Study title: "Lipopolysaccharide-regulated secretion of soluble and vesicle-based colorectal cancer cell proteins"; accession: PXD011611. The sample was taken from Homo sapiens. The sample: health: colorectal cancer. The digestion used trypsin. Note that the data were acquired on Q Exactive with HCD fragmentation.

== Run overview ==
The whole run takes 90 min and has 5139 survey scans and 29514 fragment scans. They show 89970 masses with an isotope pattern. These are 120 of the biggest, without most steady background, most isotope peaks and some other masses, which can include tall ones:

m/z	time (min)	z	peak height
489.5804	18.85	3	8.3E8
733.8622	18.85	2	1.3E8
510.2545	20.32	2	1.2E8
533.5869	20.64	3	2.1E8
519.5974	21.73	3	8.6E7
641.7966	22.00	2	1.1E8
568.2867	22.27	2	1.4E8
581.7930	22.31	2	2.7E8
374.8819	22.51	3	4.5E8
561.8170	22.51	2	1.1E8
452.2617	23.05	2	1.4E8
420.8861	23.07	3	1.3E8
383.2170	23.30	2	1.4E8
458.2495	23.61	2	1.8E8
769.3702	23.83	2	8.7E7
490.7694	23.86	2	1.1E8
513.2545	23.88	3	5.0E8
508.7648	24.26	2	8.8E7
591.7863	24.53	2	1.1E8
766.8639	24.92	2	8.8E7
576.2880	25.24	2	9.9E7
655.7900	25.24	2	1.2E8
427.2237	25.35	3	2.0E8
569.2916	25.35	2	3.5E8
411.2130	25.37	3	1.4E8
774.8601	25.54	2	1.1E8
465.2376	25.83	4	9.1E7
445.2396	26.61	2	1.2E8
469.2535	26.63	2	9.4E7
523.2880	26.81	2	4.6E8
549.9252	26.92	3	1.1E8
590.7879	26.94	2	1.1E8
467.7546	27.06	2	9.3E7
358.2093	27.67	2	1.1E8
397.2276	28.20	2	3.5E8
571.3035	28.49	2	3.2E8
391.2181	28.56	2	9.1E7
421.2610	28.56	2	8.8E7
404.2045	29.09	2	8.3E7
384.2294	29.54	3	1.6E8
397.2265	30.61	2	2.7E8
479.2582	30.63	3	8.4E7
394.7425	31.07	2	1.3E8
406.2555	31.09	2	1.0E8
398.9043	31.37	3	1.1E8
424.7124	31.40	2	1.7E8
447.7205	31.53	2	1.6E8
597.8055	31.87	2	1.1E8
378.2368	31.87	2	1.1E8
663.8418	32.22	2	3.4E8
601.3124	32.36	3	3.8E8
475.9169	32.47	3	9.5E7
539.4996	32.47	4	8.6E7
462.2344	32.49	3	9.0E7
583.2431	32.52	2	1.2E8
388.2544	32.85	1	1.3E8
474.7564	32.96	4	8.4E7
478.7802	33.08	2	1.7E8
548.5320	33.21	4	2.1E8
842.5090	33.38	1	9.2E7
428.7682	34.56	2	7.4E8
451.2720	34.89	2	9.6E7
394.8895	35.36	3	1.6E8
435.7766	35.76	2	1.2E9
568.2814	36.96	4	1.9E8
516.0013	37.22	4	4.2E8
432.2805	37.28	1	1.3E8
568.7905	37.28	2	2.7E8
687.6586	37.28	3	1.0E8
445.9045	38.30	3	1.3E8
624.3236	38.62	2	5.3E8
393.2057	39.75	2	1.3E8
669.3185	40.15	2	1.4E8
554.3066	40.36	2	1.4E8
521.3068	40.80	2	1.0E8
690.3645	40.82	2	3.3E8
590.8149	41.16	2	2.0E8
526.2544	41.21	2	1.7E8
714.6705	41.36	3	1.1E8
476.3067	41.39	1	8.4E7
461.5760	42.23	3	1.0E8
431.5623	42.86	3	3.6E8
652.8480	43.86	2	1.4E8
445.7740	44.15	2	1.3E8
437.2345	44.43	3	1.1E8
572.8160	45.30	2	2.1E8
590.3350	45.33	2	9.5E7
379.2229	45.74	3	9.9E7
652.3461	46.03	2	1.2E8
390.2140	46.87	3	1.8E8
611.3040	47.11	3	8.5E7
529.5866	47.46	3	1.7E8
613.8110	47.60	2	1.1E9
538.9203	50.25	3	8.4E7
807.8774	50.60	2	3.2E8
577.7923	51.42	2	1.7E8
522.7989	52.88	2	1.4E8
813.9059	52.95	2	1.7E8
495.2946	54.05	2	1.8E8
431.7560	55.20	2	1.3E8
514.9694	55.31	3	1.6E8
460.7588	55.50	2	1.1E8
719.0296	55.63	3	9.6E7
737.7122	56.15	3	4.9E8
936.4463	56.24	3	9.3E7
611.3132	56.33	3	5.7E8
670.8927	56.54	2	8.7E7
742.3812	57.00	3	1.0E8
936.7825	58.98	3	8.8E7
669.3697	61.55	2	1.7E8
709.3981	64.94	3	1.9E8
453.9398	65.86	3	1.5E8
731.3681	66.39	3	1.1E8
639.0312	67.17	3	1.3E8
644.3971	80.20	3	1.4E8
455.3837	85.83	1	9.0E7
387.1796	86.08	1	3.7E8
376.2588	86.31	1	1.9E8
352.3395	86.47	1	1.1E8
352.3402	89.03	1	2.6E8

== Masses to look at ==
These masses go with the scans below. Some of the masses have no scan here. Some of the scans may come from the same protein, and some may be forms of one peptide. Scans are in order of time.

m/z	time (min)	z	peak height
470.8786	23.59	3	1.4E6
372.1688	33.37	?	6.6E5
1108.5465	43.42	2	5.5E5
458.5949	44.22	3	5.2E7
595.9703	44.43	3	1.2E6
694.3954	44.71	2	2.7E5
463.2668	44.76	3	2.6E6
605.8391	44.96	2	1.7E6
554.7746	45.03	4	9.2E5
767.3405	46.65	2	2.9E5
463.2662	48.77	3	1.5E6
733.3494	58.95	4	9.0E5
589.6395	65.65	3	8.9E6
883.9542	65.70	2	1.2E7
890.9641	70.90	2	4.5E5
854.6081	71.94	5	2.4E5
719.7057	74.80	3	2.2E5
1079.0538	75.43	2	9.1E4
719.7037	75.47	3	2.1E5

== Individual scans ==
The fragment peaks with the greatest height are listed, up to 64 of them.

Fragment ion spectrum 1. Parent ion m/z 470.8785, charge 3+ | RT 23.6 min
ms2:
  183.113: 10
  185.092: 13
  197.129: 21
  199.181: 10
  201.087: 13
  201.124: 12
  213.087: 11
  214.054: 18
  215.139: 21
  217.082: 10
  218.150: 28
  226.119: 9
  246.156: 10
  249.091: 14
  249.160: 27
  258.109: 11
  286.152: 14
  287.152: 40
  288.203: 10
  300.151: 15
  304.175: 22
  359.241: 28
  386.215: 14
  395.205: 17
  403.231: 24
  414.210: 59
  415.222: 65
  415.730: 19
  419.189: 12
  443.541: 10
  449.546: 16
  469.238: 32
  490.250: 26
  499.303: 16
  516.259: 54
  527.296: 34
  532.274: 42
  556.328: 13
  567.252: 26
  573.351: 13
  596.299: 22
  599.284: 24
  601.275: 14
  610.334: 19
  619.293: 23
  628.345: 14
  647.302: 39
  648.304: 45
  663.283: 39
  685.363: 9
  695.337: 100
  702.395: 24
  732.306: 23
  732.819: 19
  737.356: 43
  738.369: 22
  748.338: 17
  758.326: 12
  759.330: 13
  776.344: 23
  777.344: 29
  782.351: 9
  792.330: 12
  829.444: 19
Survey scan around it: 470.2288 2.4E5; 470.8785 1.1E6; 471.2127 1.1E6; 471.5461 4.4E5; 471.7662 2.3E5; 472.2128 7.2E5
Peak identities:
- b4, 516.259
- b2-NH3, 287.152
- b5, 663.283
- y2, 218.150
- y4, 490.250
- y5, 619.293
- b2, 304.175
- y6, 748.338
- parent-CH4SO(3+), 449.546
- y5-H2O, 601.275
- b6, 792.330
- y2-NH3, 201.124
Rank 1: FRPDM(ox)EEE(me)EAK
Confidence: 50%
Runners-up: FRPDM(ox)EEEE(me)AK [40%]; something unlisted [10%]
Localization is not certain.

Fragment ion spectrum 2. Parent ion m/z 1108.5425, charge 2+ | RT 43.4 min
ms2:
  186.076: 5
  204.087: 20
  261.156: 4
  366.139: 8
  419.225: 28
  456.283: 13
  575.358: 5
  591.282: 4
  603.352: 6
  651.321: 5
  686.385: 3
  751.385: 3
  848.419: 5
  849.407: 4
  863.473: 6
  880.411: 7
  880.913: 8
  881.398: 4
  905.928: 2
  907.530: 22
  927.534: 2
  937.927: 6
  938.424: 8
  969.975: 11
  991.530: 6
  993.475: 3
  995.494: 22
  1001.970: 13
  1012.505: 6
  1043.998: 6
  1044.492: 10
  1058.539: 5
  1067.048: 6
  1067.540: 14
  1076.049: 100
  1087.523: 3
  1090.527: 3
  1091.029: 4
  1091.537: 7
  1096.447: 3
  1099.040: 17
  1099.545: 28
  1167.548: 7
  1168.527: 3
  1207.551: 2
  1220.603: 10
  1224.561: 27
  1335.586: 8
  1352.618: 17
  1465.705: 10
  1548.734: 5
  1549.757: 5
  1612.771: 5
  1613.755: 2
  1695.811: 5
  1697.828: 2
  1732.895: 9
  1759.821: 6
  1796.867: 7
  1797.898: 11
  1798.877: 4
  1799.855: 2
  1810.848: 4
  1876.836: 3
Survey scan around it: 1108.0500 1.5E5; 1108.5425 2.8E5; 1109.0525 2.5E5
Peak identities:
- parent-CH4SO(2+), 1076.049
- parent-NH3(2+), 1099.545
- y5, 419.225
- y13, 1224.561
- y10, 995.494
- y14, 1352.618
- parent-H2O(2+), 1099.040
- b4, 456.283
- y19(2+), 1001.970
- y19-CH4SO(2+), 969.975
- y15, 1465.705
- b11, 1220.603
- y17(2+) M+1, 880.913
- y14-NH3, 1335.586
- y18(2+) M+1, 938.424
- b16, 1796.867
- y17(2+), 880.411
- y12, 1167.548
- b5, 603.352
- y17, 1759.821
- b7, 863.473
- y18(2+), 937.927
- b8, 991.530
- y9, 848.419
- y16-CH4SO, 1548.734
- y17-CH4SO, 1695.811
- a5, 575.358
- y3, 261.156
- y18-CH4SO, 1810.848
- y7, 591.282
- b6-CH4SO, 686.385
- b8-CH4SO, 927.534
- y18-CH4SO(2+), 905.928
Rank 1: VIKDFM(ox)IQGGDFTRGDGTGGK via the M+1 peak
Confidence: 99%

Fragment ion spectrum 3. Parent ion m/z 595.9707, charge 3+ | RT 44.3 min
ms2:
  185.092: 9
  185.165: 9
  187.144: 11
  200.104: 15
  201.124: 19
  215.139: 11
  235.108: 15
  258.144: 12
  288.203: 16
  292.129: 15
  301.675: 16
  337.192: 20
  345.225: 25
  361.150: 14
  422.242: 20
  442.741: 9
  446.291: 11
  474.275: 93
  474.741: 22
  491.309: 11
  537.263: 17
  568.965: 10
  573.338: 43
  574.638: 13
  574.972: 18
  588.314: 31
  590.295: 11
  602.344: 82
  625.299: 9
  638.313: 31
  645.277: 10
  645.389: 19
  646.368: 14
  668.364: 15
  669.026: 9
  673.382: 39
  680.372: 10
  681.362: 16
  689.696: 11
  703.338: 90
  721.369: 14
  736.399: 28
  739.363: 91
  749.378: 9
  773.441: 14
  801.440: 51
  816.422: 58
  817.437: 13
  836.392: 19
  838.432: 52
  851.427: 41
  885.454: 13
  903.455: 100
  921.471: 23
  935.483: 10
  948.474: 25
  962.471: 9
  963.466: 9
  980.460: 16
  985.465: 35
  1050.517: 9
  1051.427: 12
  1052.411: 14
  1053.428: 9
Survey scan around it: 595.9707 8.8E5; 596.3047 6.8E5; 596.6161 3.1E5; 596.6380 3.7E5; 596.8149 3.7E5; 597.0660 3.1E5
Peak identities:
- b4, 474.275
- y6, 739.363
- b5, 602.344
- y7, 838.432
- b7, 801.440
- b6, 673.382
- y8, 985.465
- y5, 638.313
- b8, 948.474
- y8-CH4SO, 921.471
- b8(2+), 474.741
- y3, 422.242
- b6(2+), 337.192
- parent-CH4SO(3+) M+1, 574.972
- y4, 537.263
- b5(2+), 301.675
- a7, 773.441
- parent-CH4SO(3+), 574.638
- y2-NH3, 258.144
- a4, 446.291
- parent-NH3(3+), 590.295
Rank 1: RFGIQAQM(ox)VTTDFQK
Confidence: 99%

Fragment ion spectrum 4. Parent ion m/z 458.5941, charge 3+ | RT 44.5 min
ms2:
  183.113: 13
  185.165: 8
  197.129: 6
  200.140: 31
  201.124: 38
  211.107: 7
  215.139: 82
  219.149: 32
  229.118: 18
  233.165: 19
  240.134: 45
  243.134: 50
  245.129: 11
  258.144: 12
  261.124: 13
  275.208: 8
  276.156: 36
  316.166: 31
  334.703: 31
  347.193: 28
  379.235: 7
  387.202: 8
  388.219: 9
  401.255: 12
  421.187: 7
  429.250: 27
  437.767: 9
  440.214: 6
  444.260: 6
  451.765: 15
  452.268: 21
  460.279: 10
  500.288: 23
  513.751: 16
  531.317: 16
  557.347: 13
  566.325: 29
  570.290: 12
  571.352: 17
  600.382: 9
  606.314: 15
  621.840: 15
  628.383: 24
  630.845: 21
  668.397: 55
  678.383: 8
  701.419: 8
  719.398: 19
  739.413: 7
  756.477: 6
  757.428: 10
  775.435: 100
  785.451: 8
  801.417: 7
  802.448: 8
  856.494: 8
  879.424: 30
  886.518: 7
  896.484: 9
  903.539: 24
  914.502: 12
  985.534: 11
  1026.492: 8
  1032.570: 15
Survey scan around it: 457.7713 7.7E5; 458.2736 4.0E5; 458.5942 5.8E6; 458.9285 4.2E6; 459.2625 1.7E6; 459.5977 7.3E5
Peak identities:
- y7, 775.435
- a2, 215.139
- b2, 243.134
- int(EV-CO), 201.124
- y2, 276.156
- int(PFA), 316.166
- int(AK), 200.140
- y10(2+), 566.325
- y3, 347.193
- int(PFAI), 429.250
- int(PFAIAK), 628.383
- y8, 903.539
- int(PFAIA), 500.288
- y8(2+), 452.268
- y11(2+), 630.845
- int(EV), 229.118
- y5, 531.317
- y9, 1032.570
- y11-H2O(2+), 621.840
- b8, 914.502
- y2-H2O, 258.144
- int(PF), 245.129
- y4, 460.279
- y7-H2O, 757.428
- y7(2+), 388.219
- b8-H2O, 896.484
- y6, 678.383
- int(EV-H2O), 211.107
- int(KPFA), 444.260
Rank 1: IEVEKPFAIAKE
Confidence: 99%

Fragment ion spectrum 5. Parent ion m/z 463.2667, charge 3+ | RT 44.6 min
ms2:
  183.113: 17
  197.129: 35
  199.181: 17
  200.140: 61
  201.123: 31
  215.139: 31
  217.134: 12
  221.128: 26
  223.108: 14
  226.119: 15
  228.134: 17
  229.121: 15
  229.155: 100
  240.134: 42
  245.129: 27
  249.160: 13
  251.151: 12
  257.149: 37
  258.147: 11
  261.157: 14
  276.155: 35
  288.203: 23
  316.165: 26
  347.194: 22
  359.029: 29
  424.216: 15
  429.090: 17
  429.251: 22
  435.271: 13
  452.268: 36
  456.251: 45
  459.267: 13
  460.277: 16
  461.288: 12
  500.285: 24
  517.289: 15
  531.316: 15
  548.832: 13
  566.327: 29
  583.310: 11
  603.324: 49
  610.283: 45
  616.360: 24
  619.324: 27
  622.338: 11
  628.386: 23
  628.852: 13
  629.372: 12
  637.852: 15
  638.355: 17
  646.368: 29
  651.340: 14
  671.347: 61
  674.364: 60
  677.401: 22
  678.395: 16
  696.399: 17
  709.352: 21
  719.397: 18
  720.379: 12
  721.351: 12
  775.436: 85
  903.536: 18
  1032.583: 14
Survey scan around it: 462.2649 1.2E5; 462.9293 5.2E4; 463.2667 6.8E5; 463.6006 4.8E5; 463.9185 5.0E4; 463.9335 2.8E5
Against scan 4, the neutral mass is about 14.02 Da heavier. The peaks in common include scan 4's y4, y5, y6, y7, y8, y8(2+), y9 and y10(2+). Moved by the same mass, divided by the ion's charge: that scan's b2 to 257.149, y11(2+) to 637.852.
Peak identities:
- a2, 229.155
- y7, 775.436
- b8-NH3(2+), 456.251
- b2, 257.149
- y8(2+), 452.268
- y2, 276.155
- y10(2+), 566.327
- int(PFA), 316.165
- int(PFAIA), 500.285
- int(PFAIAK), 628.386
- y3, 347.194
- b7(2+), 429.251
- y8, 903.536
- y11(2+) M+1, 638.355
- y6, 678.395
- y4, 460.277
- y11(2+), 637.852
- y5, 531.316
- y9, 1032.583
- y11-H2O(2+), 628.852
- y2-H2O, 258.147
Rank 1: IE(me)VEKPFAIAKE
Confidence: 90%

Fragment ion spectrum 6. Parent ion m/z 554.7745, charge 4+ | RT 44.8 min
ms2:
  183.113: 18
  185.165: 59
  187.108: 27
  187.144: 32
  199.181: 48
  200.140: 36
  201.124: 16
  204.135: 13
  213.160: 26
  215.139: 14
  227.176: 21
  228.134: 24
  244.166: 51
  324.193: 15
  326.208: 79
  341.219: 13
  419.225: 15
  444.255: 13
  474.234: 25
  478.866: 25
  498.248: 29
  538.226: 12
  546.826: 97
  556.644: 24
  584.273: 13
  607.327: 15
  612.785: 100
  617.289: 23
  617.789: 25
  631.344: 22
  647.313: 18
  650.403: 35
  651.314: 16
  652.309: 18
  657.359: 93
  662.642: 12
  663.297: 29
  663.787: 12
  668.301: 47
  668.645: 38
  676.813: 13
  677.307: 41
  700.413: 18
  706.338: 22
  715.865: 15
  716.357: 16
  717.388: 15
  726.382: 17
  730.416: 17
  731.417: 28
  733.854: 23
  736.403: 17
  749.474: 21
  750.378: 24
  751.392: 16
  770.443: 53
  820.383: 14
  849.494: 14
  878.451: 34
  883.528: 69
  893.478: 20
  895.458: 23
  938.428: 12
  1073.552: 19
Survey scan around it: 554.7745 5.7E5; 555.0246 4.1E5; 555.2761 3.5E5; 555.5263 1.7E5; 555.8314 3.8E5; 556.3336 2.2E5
Peak identities:
- y13(2+), 612.785
- a2, 185.165
- y14-H2O(2+), 668.301
- y14(2+), 677.307
- y19(3+), 668.645
- y10(2+), 498.248
- y2-NH3, 187.108
- b2, 213.160
- b6, 750.378
- y15(2+), 733.854
- y20(3+), 706.338
- y5, 419.225
- y12(2+), 584.273
- y2, 204.135
Rank 1: VIKDFM(ox)IQ(deam)GGDFTRGDGTGGK
Confidence: 65%
Runners-up: VIKDFM(ox)IQGGDFTRGDGTGGK via the M+1 peak [30%]
Either deamidation, or the instrument picked a heavier isotope.

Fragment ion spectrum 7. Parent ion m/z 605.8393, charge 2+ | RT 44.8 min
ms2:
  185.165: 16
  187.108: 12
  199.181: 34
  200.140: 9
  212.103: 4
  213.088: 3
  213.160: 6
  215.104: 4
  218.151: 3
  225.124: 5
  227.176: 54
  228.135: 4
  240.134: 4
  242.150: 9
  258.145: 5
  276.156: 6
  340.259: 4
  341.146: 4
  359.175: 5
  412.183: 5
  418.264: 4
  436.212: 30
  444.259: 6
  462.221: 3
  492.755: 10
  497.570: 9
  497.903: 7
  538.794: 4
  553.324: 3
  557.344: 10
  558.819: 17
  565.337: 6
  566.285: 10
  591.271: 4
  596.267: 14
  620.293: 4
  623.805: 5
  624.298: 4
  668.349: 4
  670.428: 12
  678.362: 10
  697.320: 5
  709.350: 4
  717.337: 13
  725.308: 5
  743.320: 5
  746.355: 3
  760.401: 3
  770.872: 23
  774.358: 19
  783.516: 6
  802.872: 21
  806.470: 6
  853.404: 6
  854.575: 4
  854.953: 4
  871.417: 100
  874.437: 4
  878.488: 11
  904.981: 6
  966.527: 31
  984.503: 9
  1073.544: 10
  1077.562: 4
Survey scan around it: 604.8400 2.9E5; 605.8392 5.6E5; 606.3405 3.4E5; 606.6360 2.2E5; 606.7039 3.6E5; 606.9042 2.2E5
Peak identities:
- y9, 871.417
- b2, 227.176
- a2, 199.181
- y9(2+), 436.212
- y8, 774.358
- y7, 717.337
- y10(2+), 492.755
- y10, 984.503
- y9-H2O, 853.404
- y2, 276.156
- y2-H2O, 258.145
- y7(2+), 359.175
- b3, 340.259
- y6, 620.293
- y4, 462.221
Rank 1: LLLPGPSAADEK
Confidence: 99%

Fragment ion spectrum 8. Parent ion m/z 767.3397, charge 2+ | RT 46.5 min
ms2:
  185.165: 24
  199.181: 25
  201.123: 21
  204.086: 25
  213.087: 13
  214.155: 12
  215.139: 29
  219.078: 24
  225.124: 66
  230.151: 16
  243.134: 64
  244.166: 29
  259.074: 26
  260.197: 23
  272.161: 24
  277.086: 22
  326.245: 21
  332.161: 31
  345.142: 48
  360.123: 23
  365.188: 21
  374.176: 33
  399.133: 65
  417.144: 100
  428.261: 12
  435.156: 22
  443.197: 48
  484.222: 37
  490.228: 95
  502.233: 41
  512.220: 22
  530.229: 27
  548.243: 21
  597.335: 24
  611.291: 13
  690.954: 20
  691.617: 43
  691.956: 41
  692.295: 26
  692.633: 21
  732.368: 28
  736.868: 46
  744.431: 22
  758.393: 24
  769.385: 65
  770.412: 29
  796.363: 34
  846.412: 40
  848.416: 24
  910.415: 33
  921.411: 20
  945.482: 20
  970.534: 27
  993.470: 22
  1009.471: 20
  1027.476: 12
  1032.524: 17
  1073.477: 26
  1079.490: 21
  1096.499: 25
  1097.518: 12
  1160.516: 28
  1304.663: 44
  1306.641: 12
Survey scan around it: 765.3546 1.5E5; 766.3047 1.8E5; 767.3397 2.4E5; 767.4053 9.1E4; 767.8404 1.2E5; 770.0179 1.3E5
Peak identities:
- b2-H2O, 225.124
- b2, 243.134
- b4-H2O, 443.197
- y9-CH4SO, 846.412
- y9, 910.415
- b3, 374.176
- a2, 215.139
- y11, 1160.516
- y8-CH4SO, 732.368
- y10, 1073.477
- y4, 512.220
- y3, 365.188
- y2-CH4SO, 230.151
- y5, 611.291
Rank 1: (ac)-SIMSYNGGAVM(ox)AM(ox)K
Confidence: 99%

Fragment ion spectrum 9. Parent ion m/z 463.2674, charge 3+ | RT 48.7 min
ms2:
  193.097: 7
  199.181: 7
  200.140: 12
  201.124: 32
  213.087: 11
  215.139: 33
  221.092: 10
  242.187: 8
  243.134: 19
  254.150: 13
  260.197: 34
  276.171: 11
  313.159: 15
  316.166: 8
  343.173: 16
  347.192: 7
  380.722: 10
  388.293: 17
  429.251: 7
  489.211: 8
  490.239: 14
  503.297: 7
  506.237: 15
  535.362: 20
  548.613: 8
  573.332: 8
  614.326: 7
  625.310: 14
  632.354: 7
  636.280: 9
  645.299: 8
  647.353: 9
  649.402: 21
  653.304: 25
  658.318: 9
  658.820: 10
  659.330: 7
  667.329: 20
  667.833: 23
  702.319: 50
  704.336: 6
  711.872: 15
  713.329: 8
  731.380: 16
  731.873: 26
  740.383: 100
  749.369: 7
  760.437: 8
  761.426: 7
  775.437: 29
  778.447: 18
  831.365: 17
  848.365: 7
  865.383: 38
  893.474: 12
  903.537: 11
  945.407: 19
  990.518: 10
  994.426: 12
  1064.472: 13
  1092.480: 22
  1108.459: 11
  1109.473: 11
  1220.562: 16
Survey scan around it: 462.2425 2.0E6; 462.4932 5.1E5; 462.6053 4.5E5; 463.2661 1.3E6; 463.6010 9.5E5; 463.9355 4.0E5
Peak identities:
- a2, 215.139
- y7, 775.437
- b2, 243.134
- y8, 903.537
- y10(2+), 573.332
- y3, 347.192
Rank 1: IEVE(me)KPFAIAKE
Confidence: 40%
Runners-up: something unlisted [60%]

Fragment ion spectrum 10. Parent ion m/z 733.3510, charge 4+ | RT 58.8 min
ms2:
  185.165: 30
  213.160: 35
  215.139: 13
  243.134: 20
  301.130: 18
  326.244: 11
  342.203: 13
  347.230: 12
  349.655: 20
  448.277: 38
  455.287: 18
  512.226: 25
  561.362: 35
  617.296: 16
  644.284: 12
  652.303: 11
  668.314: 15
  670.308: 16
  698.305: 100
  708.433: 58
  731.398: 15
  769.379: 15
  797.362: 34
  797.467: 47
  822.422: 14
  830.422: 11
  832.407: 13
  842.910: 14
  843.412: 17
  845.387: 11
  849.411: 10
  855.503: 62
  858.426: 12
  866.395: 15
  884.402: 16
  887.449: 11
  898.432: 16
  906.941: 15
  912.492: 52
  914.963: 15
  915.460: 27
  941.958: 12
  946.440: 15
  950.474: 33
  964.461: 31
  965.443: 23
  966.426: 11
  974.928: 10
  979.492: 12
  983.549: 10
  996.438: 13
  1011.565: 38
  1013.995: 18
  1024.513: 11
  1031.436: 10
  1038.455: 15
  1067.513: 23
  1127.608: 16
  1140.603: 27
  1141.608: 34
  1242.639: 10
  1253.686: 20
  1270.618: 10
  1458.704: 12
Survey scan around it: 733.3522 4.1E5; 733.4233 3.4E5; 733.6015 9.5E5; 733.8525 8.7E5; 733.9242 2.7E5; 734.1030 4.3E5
Peak identities:
- b6, 698.305
- y7, 855.503
- y6, 708.433
- y4, 448.277
- y5, 561.362
- b7, 797.362
- y18(2+), 950.474
- y17(2+) M+1, 915.460
- b5, 512.226
- y20(2+), 1067.513
- b6(2+), 349.655
- b2, 301.130
- b8, 884.402
- a6, 670.308
- y10, 1127.608
- b20(2+), 1038.455
- y17(2+), 914.963
- a7, 769.379
- b8-H2O, 866.395
- y15(2+), 822.422
- int(IT), 215.139
- y3, 347.230
- y13, 1458.704
- y18-NH3(2+), 941.958
- y24(3+), 858.426
- b12(2+), 644.284
- b9, 1031.436
- y8, 983.549
- y16-NH3(2+), 849.411
- y11, 1242.639
Rank 1: HYGPGWVSM(ox)ANAGKDTN(deam)GSQFFITTVK
Confidence: 98%

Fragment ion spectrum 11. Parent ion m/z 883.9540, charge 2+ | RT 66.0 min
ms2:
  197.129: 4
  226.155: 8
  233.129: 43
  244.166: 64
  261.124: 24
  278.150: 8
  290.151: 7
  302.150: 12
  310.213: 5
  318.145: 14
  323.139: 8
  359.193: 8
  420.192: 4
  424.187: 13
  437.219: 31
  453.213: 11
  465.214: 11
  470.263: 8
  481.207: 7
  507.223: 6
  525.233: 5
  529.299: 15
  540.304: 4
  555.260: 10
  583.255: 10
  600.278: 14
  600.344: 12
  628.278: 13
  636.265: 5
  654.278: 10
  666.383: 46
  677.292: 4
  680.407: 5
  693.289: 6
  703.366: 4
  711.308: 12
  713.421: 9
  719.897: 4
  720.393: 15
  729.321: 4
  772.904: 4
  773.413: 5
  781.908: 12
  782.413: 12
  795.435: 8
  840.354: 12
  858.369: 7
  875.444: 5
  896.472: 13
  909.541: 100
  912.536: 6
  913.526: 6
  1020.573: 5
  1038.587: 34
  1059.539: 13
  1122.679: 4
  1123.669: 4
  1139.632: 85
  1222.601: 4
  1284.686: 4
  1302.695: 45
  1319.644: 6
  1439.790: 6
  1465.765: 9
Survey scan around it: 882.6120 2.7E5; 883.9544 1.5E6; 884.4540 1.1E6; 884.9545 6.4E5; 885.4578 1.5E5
Peak identities:
- y9, 909.541
- y11, 1139.632
- y2, 244.166
- y12, 1302.695
- int(PY-CO), 233.129
- y10, 1038.587
- a4, 437.219
- int(PY), 261.124
- y5, 529.299
- int(GPY), 318.145
- int(PYY), 424.187
- b5, 628.278
- b3, 302.150
- y14(2+) M+1, 782.413
- b7-H2O, 840.354
- y14(2+), 781.908
- b6-H2O, 711.308
- b4, 465.214
- int(PYYTE), 654.278
- y7, 713.421
- y13, 1465.765
- y2-H2O, 226.155
- y3, 359.193
- b7, 858.369
- int(GPYY), 481.207
- y10-H2O, 1020.573
- int(PVI), 310.213
- parent-NH3(2+), 875.444
- int(PYYT), 525.233
- y14-H2O(2+), 772.904
- b6, 729.321
- int(PV), 197.129
- y12-H2O, 1284.686
Rank 1: FGPYYTEPVIAGLDPK
Confidence: 99%

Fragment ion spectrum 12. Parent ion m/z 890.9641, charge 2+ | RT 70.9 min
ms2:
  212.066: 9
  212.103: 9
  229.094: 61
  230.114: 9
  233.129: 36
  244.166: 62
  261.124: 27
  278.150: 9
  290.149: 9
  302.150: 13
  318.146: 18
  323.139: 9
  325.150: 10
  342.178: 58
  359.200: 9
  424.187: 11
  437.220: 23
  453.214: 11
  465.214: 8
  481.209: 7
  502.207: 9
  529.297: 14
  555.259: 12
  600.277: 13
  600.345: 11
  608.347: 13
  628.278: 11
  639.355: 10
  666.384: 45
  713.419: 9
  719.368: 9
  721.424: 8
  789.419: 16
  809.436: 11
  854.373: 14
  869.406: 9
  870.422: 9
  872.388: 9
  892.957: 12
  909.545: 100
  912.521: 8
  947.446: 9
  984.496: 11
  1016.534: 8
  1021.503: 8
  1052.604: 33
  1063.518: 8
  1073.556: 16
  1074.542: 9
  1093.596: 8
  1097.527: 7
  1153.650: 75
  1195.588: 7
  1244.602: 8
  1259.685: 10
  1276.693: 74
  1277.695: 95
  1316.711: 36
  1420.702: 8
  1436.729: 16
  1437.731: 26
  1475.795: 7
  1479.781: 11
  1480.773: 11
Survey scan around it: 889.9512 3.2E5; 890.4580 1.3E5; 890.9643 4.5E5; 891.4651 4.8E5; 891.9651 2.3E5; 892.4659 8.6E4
Relative to scan 11, the neutral mass is about 14.02 Da heavier. Shared peaks include scan 11's b3, b4, b5, y2, y5, y7 and y9. Moved by the same mass: that scan's b7 to 872.388, y10 to 1052.604, y11 to 1153.650, y12 to 1316.711, y13 to 1479.781.
Peak identities:
- y9, 909.545
- y11, 1153.650
- y2, 244.166
- y12, 1316.711
- y10, 1052.604
- a4, 437.220
- int(GPY), 318.146
- b7-H2O, 854.373
- y5, 529.297
- b3, 302.150
- b5, 628.278
- y6, 600.345
- y13 M+1, 1480.773
- y13, 1479.781
- int(PYY), 424.187
- y7, 713.419
- b7, 872.388
- b4, 465.214
- int(GPYY), 481.209
Rank 1: FGPYYTE(me)PVIAGLDPK
Confidence: 90%

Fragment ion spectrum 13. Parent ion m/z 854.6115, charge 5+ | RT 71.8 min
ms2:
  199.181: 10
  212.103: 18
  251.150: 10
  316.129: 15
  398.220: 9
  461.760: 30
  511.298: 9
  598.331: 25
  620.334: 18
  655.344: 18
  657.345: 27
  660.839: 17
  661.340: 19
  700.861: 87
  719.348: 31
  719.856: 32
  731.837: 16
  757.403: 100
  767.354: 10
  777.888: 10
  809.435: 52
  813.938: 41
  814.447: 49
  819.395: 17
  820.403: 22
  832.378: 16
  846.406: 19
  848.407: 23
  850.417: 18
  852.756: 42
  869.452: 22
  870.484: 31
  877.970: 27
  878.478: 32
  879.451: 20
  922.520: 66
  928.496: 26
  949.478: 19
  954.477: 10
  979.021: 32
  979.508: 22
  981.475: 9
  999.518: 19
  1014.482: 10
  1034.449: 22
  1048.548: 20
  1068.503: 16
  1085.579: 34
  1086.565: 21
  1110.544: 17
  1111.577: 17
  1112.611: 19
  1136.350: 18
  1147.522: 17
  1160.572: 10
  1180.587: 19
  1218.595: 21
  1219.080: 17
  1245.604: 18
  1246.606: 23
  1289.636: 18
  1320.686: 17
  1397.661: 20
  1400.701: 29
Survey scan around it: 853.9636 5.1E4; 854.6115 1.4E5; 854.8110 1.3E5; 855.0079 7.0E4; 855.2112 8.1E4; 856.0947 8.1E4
Peak identities:
- y7, 757.403
- y13(2+), 700.861
- b8, 922.520
- b7, 809.435
- y15(2+) M+1, 814.447
- y15(2+), 813.938
- b9, 1085.579
- y16(2+) M+1, 878.478
- y18(2+), 979.021
- y8, 870.484
- b8(2+), 461.760
- y13, 1400.701
- y12(2+), 657.345
- y16(2+), 877.970
- y17(2+), 928.496
- b5, 598.331
- b10 M+1, 1246.606
- y16-NH3(2+), 869.452
- y9, 999.518
- y10, 1112.611
- b10, 1245.604
- y6, 620.334
- int(PN), 212.103
- b12(2+), 731.837
- b2, 251.150
- b13(2+), 767.354
- y21(2+), 1160.572
- b3, 398.220
- b4, 511.298
Rank 1: IHFISPNIYC(cam)C(cam)GAGTAADTDM(ox)TTQLISSNLELHSLSTGR via the M+1 peak
Confidence: 99%

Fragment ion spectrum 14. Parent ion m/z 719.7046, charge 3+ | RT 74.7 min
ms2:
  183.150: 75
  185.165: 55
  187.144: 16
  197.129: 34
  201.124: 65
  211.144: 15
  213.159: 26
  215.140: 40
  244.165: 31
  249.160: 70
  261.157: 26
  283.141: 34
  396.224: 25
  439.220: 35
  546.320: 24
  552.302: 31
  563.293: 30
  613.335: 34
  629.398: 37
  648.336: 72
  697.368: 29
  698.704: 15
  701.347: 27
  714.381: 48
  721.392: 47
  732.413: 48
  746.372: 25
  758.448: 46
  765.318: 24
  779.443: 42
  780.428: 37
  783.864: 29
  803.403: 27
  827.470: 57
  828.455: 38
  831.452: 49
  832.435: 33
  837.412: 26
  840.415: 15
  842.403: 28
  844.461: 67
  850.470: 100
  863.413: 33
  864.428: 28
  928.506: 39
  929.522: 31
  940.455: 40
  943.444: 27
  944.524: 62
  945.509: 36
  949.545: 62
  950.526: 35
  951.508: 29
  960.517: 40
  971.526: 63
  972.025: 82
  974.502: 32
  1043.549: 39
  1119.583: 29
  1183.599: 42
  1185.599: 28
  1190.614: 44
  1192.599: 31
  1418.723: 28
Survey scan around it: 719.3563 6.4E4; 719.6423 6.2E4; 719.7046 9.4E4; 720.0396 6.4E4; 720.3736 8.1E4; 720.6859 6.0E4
Peak identities:
- y7, 850.470
- y8, 949.545
- b7, 827.470
- b6, 714.381
- y6, 779.443
- y10, 1183.599
- y3, 439.220
- b5, 613.335
- a2, 197.129
- b8, 974.502
- y4, 552.302
- b6-NH3, 697.368
- b14(2+), 803.403
Rank 1: (pyro)-QIKPYTLM(ox)SM(ox)VANLLYEK
Confidence: 99%

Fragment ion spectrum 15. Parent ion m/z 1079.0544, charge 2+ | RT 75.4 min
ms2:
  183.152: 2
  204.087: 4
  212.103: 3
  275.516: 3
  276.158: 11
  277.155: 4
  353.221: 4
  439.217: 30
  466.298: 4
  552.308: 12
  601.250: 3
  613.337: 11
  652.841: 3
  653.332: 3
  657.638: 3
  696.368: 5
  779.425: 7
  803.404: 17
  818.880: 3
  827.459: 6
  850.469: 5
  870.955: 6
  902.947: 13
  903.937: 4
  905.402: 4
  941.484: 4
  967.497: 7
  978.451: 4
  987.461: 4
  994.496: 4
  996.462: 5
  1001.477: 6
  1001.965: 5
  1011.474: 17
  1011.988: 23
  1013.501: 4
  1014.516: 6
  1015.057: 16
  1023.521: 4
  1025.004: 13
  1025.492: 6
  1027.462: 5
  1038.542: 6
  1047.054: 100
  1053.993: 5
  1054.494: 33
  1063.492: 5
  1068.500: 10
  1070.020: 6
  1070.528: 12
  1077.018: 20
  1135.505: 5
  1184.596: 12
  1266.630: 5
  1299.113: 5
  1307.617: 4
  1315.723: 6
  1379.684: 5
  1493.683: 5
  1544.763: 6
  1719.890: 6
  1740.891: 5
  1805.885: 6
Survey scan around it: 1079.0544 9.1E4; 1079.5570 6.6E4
The same neutral mass as scan 14, in a different charge state. Shared peaks include scan 14's b5, b7, b14(2+), y3, y4, y6 and y7.
Peak identities:
- parent-CH4SO(2+), 1047.054
- y3, 439.217
- b14(2+), 803.404
- y15(2+), 902.947
- y4, 552.308
- parent-NH3(2+), 1070.528
- b5, 613.337
- y2, 276.158
- y6, 779.425
- b7, 827.459
- y17-H2O(2+), 1014.516
- y13, 1544.763
- b6-H2O, 696.368
- y7, 850.469
- y15-CH4SO, 1740.891
- b16(2+), 941.484
- b3, 353.221
- b11, 1307.617
- y17(2+), 1023.521
Rank 1: (pyro)-QIKPYTLM(ox)SM(ox)VANLLYEK
Confidence: 99%

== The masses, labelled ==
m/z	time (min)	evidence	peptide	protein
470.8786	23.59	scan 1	FRPDM(ox)EEE(me)EAK (site uncertain)	PSMB7
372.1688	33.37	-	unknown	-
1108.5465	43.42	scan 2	VIKDFM(ox)IQGGDFTRGDGTGGK via the M+1 peak	PPIB
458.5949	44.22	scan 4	IEVEKPFAIAKE	PPIB
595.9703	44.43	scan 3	RFGIQAQM(ox)VTTDFQK	PSMB3
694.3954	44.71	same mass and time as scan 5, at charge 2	IE(me)VEKPFAIAKE	PPIB
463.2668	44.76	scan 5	IE(me)VEKPFAIAKE	PPIB
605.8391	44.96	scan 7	LLLPGPSAADEK	PPIB
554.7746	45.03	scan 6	VIKDFM(ox)IQ(deam)GGDFTRGDGTGGK (uncertain)	PPIB
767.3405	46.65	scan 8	(ac)-SIMSYNGGAVM(ox)AM(ox)K	PSMB3
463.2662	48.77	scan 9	IEVE(me)KPFAIAKE (only a guess)	PPIB, if the peptide is right
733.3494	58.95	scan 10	HYGPGWVSM(ox)ANAGKDTN(deam)GSQFFITTVK	PPIB
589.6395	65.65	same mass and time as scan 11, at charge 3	FGPYYTEPVIAGLDPK	PSMB3
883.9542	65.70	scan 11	FGPYYTEPVIAGLDPK	PSMB3
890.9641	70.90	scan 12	FGPYYTE(me)PVIAGLDPK	PSMB3
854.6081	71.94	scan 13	IHFISPNIYC(cam)C(cam)GAGTAADTDM(ox)TTQLISSNLELHSLSTGR via the M+1 peak	PSMB7
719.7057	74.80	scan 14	(pyro)-QIKPYTLM(ox)SM(ox)VANLLYEK	PSMB3
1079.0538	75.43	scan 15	(pyro)-QIKPYTLM(ox)SM(ox)VANLLYEK	PSMB3
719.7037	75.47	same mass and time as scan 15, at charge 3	(pyro)-QIKPYTLM(ox)SM(ox)VANLLYEK	PSMB3

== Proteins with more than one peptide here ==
- Scans 1 and 13: 2 peptides of Proteasome subunit beta type-7 (PSMB7, Q99436). These scans cover residues 77-115 and 185-195 of its 277 residues.
- Scans 2, 4, 5, 6, 7 and 10: 4 peptides of Peptidyl-prolyl cis-trans isomerase B (PPIB, P23284). These scans cover residues 25-36, 96-116, 132-158 and 205-216 of its 216 residues. Scan 9 may belong here too.
- Scans 3, 8, 11, 12, 14 and 15: 4 peptides of Proteasome subunit beta type-3 (PSMB3, P49720). These scans cover residues 2-15, 27-41, 81-98 and 100-115 of its 205 residues.